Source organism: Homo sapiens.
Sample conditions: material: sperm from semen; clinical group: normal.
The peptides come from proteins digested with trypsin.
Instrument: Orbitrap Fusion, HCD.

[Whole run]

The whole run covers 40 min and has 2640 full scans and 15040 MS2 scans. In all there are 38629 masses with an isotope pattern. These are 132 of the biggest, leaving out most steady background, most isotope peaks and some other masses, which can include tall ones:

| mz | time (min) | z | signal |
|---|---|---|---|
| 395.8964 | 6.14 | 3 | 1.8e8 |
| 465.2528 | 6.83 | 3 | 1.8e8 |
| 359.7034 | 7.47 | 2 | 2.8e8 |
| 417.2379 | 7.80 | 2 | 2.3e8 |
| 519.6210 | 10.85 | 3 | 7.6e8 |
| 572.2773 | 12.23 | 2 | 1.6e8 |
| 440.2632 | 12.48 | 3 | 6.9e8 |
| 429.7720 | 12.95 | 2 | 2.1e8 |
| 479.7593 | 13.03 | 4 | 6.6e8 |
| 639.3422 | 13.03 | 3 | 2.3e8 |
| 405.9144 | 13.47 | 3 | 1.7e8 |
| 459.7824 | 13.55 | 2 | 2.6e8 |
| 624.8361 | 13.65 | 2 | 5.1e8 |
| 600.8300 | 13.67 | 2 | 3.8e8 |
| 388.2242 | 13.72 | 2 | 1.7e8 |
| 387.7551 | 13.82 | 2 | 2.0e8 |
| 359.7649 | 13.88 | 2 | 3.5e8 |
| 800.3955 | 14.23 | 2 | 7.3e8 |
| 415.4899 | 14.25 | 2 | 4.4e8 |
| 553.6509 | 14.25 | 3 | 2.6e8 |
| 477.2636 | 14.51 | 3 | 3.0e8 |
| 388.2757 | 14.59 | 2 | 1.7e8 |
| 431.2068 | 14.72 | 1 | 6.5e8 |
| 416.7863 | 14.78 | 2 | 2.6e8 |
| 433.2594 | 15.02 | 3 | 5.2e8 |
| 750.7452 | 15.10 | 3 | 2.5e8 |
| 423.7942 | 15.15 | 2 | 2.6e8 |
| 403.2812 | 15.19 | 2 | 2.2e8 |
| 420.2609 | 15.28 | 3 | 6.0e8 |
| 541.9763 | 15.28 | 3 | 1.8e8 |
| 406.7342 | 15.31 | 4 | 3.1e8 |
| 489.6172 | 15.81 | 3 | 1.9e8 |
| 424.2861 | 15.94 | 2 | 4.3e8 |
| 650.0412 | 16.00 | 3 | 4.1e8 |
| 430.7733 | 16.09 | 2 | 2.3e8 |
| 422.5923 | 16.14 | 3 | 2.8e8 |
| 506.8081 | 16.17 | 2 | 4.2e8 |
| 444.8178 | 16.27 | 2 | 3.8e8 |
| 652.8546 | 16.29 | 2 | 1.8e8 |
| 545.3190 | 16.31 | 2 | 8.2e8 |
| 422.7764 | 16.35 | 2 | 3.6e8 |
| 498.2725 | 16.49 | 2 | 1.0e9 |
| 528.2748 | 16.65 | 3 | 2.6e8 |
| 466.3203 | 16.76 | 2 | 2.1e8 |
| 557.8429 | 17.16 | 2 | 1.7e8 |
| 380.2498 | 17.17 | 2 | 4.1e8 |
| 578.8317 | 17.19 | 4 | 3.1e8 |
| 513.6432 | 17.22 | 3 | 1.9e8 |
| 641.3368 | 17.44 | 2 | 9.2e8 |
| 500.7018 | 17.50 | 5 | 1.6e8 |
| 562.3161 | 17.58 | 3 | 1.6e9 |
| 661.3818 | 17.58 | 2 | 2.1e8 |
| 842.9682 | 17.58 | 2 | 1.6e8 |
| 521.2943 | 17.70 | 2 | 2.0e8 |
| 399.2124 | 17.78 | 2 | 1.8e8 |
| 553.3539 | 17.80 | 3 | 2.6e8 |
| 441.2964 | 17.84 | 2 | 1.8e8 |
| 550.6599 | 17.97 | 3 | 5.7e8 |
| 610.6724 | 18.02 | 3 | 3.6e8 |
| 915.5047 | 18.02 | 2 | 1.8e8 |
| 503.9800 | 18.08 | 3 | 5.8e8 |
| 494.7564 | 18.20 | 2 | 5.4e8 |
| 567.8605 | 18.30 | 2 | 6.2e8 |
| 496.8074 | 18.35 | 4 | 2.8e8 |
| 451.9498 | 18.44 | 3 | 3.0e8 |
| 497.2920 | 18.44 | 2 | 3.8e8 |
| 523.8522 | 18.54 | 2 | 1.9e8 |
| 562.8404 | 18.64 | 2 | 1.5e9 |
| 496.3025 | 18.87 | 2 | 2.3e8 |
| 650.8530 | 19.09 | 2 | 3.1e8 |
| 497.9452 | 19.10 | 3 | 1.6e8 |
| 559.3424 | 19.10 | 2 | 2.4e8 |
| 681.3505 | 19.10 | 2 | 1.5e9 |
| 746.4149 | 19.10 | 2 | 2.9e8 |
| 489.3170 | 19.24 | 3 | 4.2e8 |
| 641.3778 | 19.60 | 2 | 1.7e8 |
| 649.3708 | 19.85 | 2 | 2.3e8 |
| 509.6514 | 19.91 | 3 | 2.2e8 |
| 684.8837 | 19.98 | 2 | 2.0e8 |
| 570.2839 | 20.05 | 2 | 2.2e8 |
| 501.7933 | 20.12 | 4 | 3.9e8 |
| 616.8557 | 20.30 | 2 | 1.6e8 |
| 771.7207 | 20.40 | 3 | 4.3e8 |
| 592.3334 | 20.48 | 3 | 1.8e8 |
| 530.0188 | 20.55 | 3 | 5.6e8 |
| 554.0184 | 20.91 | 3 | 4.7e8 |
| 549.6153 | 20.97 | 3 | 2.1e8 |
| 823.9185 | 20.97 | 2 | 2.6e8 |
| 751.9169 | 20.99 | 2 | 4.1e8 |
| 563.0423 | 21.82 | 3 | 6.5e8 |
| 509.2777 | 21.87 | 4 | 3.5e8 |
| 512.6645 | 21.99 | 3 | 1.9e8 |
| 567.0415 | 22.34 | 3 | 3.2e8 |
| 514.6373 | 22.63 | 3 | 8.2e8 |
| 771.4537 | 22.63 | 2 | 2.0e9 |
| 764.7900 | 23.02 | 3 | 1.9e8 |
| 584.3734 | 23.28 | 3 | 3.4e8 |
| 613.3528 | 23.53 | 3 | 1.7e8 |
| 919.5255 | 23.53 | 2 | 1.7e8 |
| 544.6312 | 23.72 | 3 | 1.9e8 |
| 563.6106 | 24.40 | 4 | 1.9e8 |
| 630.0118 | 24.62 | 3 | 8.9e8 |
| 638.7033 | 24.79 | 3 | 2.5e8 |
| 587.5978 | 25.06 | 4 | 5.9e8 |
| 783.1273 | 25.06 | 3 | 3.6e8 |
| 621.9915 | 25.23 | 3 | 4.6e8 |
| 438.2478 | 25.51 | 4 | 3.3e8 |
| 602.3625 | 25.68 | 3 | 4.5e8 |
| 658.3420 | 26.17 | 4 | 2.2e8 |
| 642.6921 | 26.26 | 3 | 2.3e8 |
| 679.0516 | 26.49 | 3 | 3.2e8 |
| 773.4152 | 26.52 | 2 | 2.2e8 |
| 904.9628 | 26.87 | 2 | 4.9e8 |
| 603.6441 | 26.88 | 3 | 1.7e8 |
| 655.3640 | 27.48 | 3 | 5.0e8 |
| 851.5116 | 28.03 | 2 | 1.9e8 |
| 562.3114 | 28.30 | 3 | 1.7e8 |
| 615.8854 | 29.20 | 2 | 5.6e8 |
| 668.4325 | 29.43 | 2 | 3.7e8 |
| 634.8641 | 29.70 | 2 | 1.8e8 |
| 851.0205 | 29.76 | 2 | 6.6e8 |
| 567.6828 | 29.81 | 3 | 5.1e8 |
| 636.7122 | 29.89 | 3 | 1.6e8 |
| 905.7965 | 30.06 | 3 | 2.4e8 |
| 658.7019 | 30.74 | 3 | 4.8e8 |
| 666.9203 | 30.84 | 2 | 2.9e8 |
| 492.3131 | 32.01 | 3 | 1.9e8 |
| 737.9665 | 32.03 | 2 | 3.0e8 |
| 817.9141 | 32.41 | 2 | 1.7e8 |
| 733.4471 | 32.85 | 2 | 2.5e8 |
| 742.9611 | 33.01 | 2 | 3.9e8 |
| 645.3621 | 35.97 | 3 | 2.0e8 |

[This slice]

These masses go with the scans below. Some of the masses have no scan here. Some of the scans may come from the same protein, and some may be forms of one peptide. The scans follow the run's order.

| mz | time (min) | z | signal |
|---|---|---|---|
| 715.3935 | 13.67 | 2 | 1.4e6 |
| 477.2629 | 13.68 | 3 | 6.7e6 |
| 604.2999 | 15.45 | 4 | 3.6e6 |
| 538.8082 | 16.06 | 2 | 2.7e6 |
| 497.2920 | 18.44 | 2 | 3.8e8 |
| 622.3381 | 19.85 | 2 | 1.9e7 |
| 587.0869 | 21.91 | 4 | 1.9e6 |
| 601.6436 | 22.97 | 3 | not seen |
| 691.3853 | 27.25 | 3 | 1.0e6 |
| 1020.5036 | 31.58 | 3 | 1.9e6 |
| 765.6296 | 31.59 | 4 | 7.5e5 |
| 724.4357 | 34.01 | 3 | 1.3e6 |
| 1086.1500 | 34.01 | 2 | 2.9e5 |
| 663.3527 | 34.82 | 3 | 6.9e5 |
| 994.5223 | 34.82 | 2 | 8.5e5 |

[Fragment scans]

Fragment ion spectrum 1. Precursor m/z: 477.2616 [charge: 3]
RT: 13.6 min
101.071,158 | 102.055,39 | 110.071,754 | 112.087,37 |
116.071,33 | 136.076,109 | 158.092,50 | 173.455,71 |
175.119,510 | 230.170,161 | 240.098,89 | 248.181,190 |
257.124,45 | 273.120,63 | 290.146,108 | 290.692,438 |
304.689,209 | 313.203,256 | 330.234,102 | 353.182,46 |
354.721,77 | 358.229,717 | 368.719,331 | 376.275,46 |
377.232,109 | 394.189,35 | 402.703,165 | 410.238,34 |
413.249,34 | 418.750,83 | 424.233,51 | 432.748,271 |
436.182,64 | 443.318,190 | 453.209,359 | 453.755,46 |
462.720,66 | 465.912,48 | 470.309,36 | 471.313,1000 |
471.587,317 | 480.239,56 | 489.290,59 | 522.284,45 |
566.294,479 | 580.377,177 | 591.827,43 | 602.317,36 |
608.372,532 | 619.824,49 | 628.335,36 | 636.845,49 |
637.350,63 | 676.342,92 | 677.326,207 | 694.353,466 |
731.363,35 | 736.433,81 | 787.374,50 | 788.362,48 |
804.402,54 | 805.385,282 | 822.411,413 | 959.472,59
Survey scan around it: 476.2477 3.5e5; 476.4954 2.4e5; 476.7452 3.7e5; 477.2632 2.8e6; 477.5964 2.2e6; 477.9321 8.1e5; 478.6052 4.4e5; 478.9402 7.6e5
Assignments:
y1 +R: 175.119
y2 +D: 290.146
y3 +Y: 453.209
y4 +L: 566.294
y5 +Q: 694.353
y6 +Q: 822.411
y7 +H: 959.472
y7++: 480.239
b1 +[TMT6plex]-Q: 358.229
b2 +I: 471.313
b3 +H: 608.372
b3++: 304.689
b4 +Q: 736.433
b4++: 368.719
b5++ +Q: 432.748
b6++ +L: 489.290
b8++ +YD: 628.335
y1-NH3: 158.092
y2-NH3: 273.120
y3-NH3: 436.182
y5-H2O: 676.342
y5-NH3: 677.326
y6-H2O: 804.402
y6-NH3: 805.385
y6-H2O++: 402.703
b5-NH3++: 424.233
b8-NH3++: 619.824
a1: 330.234
a2: 443.318
a3: 580.377
precursor-NH3+++: 471.587
int(QQ): 257.124
Q immonium: 101.071
H immonium: 110.071
R-NH3 immonium: 112.087
Y immonium: 136.076
cleaved tag: 230.170
Call: [TMT6plex]-QIHQQLYDR
Chance of being right: 99%
Alternative assignments: nothing close
Source protein: Tubulin-specific chaperone D (TBCD, Q9BTW9)

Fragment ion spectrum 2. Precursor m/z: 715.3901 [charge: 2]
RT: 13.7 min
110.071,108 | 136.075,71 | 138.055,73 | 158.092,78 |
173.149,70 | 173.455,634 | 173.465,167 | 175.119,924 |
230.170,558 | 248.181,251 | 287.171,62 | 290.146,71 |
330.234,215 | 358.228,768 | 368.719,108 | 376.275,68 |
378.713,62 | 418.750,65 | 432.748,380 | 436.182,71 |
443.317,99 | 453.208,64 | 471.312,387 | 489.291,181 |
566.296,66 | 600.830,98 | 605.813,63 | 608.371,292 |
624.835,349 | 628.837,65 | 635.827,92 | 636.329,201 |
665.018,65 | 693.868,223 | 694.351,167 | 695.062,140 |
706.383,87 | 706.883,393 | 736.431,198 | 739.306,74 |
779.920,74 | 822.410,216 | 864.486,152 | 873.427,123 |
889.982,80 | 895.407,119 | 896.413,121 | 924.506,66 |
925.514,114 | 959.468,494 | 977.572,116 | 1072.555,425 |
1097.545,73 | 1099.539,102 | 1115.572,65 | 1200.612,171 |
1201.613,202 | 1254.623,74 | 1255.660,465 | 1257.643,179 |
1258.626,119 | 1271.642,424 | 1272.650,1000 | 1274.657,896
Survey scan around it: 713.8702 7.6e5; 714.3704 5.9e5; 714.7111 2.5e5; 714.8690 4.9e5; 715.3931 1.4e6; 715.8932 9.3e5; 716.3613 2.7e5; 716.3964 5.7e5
The same neutral mass as scan 1, at another charge and at about the same time. The peaks in common include scan 1's b6++, y1, y2, y3, y4, y5, y6 and y7.
Assignments:
y1 +R: 175.119
y2 +D: 290.146
y3 +Y: 453.208
y4 +L: 566.296
y5 +Q: 694.351
y6 +Q: 822.410
y7 +H: 959.468
y8 +I: 1072.555
b1 +[TMT6plex]-Q: 358.228
b2 +I: 471.312
b3 +H: 608.371
b4 +Q: 736.431
b4++: 368.719
b5 +Q: 864.486
b5++: 432.748
b6 +L: 977.572
b6++: 489.291
b8 +YD: 1255.660
y1-NH3: 158.092
y3-NH3: 436.182
a1: 330.234
a2: 443.317
precursor-H2O++: 706.383
precursor-NH3++: 706.883
H immonium: 110.071
Y immonium: 136.075
cleaved tag: 230.170
Call: [TMT6plex]-QIHQQLYDR
Chance of being right: 99%
Alternative assignments: nothing close
Source protein: Tubulin-specific chaperone D (TBCD, Q9BTW9)

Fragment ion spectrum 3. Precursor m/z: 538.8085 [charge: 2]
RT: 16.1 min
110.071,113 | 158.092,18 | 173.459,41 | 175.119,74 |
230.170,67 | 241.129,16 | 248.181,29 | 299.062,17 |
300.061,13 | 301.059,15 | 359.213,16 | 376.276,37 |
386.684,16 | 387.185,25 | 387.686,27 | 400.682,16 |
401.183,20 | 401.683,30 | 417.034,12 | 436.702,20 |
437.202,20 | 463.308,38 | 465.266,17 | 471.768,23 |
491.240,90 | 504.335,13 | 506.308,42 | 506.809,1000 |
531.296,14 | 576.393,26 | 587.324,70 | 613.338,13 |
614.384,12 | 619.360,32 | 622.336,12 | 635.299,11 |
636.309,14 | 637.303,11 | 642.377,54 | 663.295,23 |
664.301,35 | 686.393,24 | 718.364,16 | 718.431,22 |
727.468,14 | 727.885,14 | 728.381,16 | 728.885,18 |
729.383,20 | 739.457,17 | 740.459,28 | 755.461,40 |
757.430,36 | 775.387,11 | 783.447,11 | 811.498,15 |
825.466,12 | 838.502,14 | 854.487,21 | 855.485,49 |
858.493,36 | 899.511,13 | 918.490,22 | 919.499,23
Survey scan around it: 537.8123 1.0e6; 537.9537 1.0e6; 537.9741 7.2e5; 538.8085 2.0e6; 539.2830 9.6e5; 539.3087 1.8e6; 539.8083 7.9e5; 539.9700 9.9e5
Assignments:
y1 +R: 175.119
b5: 642.377
b6 +L: 755.461
y1-NH3: 158.092
y6-CH4SO: 613.338
b7-CH4SO: 838.502
a5: 614.384
a6: 727.468
precursor-CH4SO++: 506.809
cleaved tag: 230.170
Call: [TMT6plex]-GLGGQLM[Oxidation]R
Chance of being right: 90%
Alternative assignments: nothing close
Source protein: Tubulin-specific chaperone D (TBCD, Q9BTW9)
Probable second peptide in the scan: [TMT6plex]-EVVEAHVDQK[TMT6plex], charge 3, m/z 537.98; its peaks: y1 376.276, y2 504.335, y3 619.360, b4 686.393, y4 718.431, b5 757.430, y5 855.485

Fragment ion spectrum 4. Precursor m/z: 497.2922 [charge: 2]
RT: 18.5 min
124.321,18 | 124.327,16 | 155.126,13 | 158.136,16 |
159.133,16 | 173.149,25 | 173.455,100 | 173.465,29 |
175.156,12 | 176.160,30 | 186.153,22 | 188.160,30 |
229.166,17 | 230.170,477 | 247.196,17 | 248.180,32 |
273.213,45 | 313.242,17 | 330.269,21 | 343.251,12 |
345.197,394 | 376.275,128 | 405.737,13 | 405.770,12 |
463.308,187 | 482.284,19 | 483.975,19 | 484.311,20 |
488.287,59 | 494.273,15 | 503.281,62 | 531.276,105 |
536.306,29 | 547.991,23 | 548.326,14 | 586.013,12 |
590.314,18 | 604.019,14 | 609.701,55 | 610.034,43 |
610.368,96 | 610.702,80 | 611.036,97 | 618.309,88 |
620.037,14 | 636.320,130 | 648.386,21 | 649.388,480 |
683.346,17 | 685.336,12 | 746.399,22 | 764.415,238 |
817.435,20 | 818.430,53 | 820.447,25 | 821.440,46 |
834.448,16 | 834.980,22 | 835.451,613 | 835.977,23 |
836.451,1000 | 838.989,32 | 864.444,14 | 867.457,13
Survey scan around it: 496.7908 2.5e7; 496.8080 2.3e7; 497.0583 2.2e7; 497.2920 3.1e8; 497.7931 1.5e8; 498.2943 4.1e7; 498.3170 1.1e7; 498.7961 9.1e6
Assignments: none made
Call: none found

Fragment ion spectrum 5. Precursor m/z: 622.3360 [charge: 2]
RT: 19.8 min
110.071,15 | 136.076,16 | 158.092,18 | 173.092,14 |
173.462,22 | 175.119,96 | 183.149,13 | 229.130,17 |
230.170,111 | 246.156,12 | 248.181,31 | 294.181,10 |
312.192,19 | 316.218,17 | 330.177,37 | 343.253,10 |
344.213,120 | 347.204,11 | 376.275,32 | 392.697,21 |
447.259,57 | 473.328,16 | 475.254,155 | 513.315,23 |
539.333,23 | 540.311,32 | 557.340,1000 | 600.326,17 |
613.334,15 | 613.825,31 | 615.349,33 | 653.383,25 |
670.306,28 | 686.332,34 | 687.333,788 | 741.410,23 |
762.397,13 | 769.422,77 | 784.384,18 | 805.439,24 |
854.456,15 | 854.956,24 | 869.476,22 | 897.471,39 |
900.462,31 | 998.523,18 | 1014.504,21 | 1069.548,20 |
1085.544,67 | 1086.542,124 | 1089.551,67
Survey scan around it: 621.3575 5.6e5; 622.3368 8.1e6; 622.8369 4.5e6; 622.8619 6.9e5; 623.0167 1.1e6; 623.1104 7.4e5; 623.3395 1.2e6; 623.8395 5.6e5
Assignments:
y1 +R: 175.119
y2 +A: 246.156
y3 +T: 347.204
y5 +PI: 557.340
y7 +PD: 769.422
y8 +M: 900.462
b1 +[TMT6plex]-N: 344.213
b2 +M: 475.254
b4 +PD: 687.333
b5 +P: 784.384
b6 +I: 897.471
b7 +T: 998.523
b8 +A: 1069.548
y1-NH3: 158.092
y2-NH3: 229.130
y3-NH3: 330.177
y5-H2O: 539.333
y5-NH3: 540.311
b4-NH3: 670.306
a1: 316.218
a2: 447.259
a6: 869.476
precursor-H2O++: 613.334
precursor-NH3++: 613.825
int(TA): 173.092
int(PIT-H2O): 294.181
int(PIT): 312.192
cleaved tag: 230.170
Call: [TMT6plex]-NMPDPITAR
Chance of being right: 99%
Alternative assignments: nothing close
Source protein: Serine hydrolase RBBP9 (RBBP9, O75884)

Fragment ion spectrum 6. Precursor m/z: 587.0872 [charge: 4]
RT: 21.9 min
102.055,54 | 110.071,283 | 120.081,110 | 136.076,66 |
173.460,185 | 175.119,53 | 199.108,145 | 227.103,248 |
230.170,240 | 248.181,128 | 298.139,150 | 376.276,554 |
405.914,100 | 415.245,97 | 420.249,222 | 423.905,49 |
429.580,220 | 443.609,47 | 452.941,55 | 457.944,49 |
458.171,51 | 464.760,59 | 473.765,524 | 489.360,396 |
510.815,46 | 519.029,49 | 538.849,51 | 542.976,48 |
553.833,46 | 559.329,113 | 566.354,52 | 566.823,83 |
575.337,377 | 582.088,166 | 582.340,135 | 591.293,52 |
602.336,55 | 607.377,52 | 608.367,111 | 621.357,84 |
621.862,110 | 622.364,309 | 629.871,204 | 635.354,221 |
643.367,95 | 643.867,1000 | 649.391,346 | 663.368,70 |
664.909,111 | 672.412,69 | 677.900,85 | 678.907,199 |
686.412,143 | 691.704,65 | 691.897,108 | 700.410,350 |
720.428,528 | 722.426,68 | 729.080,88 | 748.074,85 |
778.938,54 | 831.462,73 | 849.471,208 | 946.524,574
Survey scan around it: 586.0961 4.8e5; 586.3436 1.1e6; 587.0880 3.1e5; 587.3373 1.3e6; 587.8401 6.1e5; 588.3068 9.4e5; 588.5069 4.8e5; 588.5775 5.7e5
Assignments: none made
Call: no reliable match

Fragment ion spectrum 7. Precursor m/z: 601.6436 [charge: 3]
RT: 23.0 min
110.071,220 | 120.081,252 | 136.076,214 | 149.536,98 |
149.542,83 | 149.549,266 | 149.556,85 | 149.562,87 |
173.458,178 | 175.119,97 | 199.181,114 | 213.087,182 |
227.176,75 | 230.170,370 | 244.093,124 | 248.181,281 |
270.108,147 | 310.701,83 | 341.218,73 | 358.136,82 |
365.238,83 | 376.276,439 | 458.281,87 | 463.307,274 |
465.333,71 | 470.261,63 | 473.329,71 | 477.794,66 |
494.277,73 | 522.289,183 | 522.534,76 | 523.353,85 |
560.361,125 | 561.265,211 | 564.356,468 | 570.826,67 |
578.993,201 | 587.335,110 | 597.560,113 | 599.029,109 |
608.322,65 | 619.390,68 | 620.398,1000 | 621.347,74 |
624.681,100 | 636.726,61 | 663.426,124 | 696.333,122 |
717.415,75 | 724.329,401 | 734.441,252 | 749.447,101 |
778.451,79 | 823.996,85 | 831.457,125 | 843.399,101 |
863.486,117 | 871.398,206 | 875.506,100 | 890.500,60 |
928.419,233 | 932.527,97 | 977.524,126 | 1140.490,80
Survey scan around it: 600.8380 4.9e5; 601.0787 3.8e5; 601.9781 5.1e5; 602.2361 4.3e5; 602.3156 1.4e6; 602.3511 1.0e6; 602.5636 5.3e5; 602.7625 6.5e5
Assignments:
y1 +K[TMT6plex]: 376.276
y2 +S: 463.307
y3 +T: 564.356
y4 +V: 663.426
y5 +D: 778.451
y6 +P: 875.506
y7 +G: 932.527
b4: 561.265
b5 +Y: 724.329
b6 +F: 871.398
b7 +G: 928.419
b9 +PD: 1140.490
a5: 696.333
a6: 843.399
int(GPD): 270.108
F immonium: 120.081
Y immonium: 136.076
cleaved tag: 230.170
Call: [TMT6plex]-GGGC[Carbamidomethyl]YFGPDVTSK[TMT6plex]
Chance of being right: 99%
Alternative assignments: nothing close
Source protein: Serine/threonine-protein phosphatase with EF-hands 1 (PPEF1, O14829)

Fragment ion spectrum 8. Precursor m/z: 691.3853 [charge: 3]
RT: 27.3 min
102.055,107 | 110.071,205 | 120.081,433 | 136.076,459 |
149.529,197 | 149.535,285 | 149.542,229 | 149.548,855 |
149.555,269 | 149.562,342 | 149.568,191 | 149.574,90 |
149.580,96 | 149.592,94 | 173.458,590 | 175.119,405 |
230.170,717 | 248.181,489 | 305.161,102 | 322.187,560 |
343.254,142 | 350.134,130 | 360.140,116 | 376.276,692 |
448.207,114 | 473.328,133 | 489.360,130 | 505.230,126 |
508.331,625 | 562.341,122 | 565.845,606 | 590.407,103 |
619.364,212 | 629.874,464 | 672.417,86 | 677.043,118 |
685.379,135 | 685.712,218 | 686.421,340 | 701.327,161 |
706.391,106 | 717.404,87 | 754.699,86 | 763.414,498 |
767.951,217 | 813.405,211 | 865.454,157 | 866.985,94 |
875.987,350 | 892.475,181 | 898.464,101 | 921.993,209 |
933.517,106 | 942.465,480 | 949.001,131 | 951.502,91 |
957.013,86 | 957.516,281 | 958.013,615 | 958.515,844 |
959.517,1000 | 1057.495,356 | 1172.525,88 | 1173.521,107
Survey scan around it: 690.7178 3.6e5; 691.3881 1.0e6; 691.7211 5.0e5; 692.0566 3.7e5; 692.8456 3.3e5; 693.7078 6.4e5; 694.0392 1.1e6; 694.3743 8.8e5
Assignments:
y1 +R: 175.119
y2 +F: 322.187
y5 +YSE: 701.327
y7 +QI: 942.465
y8 +D: 1057.495
y9 +D: 1172.525
y12++ +TK[TMT6plex]V: 865.454
b1 +[TMT6plex]-L: 343.254
b5++: 508.331
b6++ +D: 565.845
b7++ +Q: 629.874
b8++ +I: 686.421
b9++ +Y: 767.951
b11++ +SE: 875.987
y2-NH3: 305.161
b11-H2O++: 866.985
precursor-H2O+++: 685.379
precursor-NH3+++: 685.712
E immonium: 102.055
F immonium: 120.081
Y immonium: 136.076
cleaved tag: 230.170
y9 13C: 1173.521
Call: [TMT6plex]-LTK[TMT6plex]VDDQIYSEFR
Chance of being right: 99%
Alternative assignments: nothing close
Source protein: Protein PBDC1 (PBDC1, Q9BVG4)

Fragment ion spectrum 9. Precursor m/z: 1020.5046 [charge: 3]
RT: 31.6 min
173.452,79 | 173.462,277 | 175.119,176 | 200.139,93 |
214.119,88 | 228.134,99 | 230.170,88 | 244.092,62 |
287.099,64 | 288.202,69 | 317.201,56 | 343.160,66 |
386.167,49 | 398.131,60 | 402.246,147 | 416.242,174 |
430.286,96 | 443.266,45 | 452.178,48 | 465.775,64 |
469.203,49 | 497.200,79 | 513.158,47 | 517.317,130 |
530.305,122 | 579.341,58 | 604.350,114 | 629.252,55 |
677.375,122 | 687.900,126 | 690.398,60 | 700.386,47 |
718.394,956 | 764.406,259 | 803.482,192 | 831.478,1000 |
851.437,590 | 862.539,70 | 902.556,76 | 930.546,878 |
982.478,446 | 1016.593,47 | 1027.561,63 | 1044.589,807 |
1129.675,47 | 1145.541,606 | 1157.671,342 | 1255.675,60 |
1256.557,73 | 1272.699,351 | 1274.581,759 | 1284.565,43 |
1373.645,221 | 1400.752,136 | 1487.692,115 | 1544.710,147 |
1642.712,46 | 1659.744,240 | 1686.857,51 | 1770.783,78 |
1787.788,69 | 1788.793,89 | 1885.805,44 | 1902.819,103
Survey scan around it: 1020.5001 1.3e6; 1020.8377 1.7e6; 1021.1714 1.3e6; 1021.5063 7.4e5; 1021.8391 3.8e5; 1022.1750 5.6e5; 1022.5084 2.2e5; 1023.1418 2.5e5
Assignments:
y1 +R: 175.119
y2 +I: 288.202
y3 +N: 402.246
y4 +Q: 530.305
y5 +F: 677.375
y6 +S: 764.406
y7 +S: 851.437
y8 +M: 982.478
y9 +Y: 1145.541
y10 +E: 1274.581
y11 +V: 1373.645
y12 +N: 1487.692
y13 +G: 1544.710
y14 +N[Deamidated]: 1659.744
y15 +Q: 1787.788
y16 +D: 1902.819
b1 +[TMT6plex]-S: 317.201
b2 +L: 430.286
b3 +S: 517.317
b4 +S: 604.350
b5 +N: 718.394
b6 +L: 831.478
b7 +V: 930.546
b8 +N: 1044.589
b9 +I: 1157.671
b10 +D: 1272.699
b11 +Q: 1400.752
b14 +N[Deamidated]GN: 1686.857
y14-NH3: 1642.712
y15-NH3: 1770.783
y16-NH3: 1885.805
b5-H2O: 700.386
b8-NH3: 1027.561
b10-NH3: 1255.675
a5: 690.398
a6: 803.482
a7: 902.556
a8: 1016.593
a9: 1129.675
int(NL-CO): 200.139
int(VN): 214.119
int(NL): 228.134
int(DQ): 244.092
int(N[Deamidated]GN): 287.099
int(NID): 343.160
int(N[Deamidated]GNV): 386.167
cleaved tag: 230.170
y15 13C: 1788.793
Call: [TMT6plex]-SLSSNLVNIDQN[Deamidated]GNVEYMSSFQNIR
Chance of being right: 98%
Alternative assignments: nothing close
Source protein: Serine/threonine-protein phosphatase with EF-hands 1 (PPEF1, O14829)

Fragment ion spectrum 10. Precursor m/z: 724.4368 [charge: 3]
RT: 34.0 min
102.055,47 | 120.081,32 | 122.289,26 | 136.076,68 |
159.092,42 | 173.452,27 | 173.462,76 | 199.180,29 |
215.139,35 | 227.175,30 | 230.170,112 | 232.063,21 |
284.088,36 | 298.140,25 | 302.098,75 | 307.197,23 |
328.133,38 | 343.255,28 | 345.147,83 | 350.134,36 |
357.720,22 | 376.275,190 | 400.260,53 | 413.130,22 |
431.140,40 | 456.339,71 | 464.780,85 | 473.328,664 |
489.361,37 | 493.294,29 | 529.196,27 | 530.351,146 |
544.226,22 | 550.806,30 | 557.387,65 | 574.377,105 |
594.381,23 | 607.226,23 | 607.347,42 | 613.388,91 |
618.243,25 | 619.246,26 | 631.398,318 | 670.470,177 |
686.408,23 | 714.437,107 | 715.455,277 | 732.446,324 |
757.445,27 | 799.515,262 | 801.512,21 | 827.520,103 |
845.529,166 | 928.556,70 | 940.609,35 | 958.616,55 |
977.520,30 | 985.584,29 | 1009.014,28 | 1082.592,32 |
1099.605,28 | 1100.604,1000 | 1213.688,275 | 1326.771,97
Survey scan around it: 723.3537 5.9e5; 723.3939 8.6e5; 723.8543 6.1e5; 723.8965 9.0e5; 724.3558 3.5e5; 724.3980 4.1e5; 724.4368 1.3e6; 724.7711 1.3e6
Assignments:
y1 +K[TMT6plex]: 376.275
y2 +P: 473.328
y3 +T: 574.377
y4 +G: 631.398
y5 +T: 732.446
y6 +L: 845.529
y7 +I: 958.616
b1 +[TMT6plex]-I: 343.255
b2 +I: 456.339
b3 +T: 557.387
b4 +L: 670.470
b5 +E: 799.515
b6 +E: 928.556
b7 +G: 985.584
b8 +D: 1100.604
b9 +I: 1213.688
b10 +I: 1326.771
y4-H2O: 613.388
y4-H2O++: 307.197
y5-H2O: 714.437
y5-H2O++: 357.720
y6-H2O: 827.520
y7-H2O: 940.609
b8-H2O: 1082.592
int(II-CO): 199.180
int(IT): 215.139
int(II): 227.175
int(EGD-H2O): 284.088
int(EGD): 302.098
int(EEGD): 431.140
E immonium: 102.055
cleaved tag: 230.170
Call: [TMT6plex]-IITLEEGDIILTGTPK[TMT6plex]
Chance of being right: 99%
Alternative assignments: nothing close
Source protein: Oxaloacetate tautomerase FAHD1, mitochondrial (FAHD1, Q6P587)

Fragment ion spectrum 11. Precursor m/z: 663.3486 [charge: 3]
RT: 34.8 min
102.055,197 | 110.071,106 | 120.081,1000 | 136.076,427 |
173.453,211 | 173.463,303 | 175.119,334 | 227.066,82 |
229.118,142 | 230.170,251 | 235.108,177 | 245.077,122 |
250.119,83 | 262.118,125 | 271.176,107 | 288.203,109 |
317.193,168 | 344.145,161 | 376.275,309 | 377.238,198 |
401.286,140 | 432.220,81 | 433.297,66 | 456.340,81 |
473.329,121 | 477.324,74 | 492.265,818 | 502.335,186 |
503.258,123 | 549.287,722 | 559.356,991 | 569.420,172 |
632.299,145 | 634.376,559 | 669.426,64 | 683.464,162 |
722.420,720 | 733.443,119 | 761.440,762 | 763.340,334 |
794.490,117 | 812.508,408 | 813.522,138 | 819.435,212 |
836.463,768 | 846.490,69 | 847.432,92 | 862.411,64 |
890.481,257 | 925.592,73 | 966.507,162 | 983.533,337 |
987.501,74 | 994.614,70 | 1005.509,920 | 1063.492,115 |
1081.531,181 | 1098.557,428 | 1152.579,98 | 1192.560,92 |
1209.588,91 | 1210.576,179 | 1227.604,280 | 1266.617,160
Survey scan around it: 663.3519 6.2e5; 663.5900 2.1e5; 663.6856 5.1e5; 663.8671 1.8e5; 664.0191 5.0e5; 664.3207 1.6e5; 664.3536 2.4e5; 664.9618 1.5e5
Assignments:
y1 +R: 175.119
y2 +L: 288.203
y3 +L: 401.286
y4 +T: 502.335
y5 +G: 559.356
y6 +Y: 722.420
y7 +N: 836.463
y8 +F: 983.533
y9 +D: 1098.557
y10 +E: 1227.604
b1 +[TMT6plex]-F: 377.238
b2 +N[Deamidated]: 492.265
b3 +G: 549.287
b5 +IV: 761.440
b6 +E: 890.481
b7 +D: 1005.509
b8 +F: 1152.579
b9 +N: 1266.617
y2-NH3: 271.176
y7-NH3: 819.435
y8-NH3: 966.507
y9-NH3: 1081.531
y10-H2O: 1209.588
y10-NH3: 1210.576
b7-H2O: 987.501
a5: 733.443
int(ED-H2O): 227.066
int(VE): 229.118
int(ED): 245.077
int(FN): 262.118
int(VED): 344.145
E immonium: 102.055
F immonium: 120.081
Y immonium: 136.076
cleaved tag: 230.170
Call: [TMT6plex]-FN[Deamidated]GIVEDFNYGTLLR
Chance of being right: 99%
Alternative assignments: nothing close
Source protein: Protein PBDC1 (PBDC1, Q9BVG4)

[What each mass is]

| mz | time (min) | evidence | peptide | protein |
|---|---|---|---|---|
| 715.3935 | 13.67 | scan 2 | [TMT6plex]-QIHQQLYDR | TBCD |
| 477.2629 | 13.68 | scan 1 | [TMT6plex]-QIHQQLYDR | TBCD |
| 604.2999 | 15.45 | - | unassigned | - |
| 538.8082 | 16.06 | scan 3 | [TMT6plex]-GLGGQLM[Oxidation]R | TBCD |
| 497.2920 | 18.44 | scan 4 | unassigned | - |
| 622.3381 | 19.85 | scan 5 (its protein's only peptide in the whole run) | [TMT6plex]-NMPDPITAR | RBBP9 (rests on one peptide) |
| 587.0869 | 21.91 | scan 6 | unassigned | - |
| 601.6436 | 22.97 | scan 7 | [TMT6plex]-GGGC[Carbamidomethyl]YFGPDVTSK[TMT6plex] | PPEF1 |
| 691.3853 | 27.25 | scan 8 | [TMT6plex]-LTK[TMT6plex]VDDQIYSEFR | PBDC1 |
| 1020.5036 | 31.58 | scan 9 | [TMT6plex]-SLSSNLVNIDQN[Deamidated]GNVEYMSSFQNIR | PPEF1 |
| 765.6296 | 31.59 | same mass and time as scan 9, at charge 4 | [TMT6plex]-SLSSNLVNIDQN[Deamidated]GNVEYMSSFQNIR | PPEF1 |
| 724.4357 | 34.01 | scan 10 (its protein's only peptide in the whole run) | [TMT6plex]-IITLEEGDIILTGTPK[TMT6plex] | FAHD1 (rests on one peptide) |
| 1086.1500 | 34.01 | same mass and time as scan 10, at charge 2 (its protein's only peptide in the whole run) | [TMT6plex]-IITLEEGDIILTGTPK[TMT6plex] | FAHD1 (rests on one peptide) |
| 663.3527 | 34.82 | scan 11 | [TMT6plex]-FN[Deamidated]GIVEDFNYGTLLR | PBDC1 |
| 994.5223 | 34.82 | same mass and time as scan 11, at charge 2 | [TMT6plex]-FN[Deamidated]GIVEDFNYGTLLR | PBDC1 |

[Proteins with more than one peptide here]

- Scans 1, 2 and 3: 2 peptides of Tubulin-specific chaperone D (TBCD, Q9BTW9). These scans cover residues 657-665 and 670-677 of its 1192 residues.
- Scans 7 and 9: 2 peptides of Serine/threonine-protein phosphatase with EF-hands 1 (PPEF1, O14829). These scans cover residues 377-389 and 524-548 of its 653 residues.
- Scans 8 and 11: 2 peptides of Protein PBDC1 (PBDC1, Q9BVG4). These scans cover residues 64-76 and 108-122 of its 233 residues.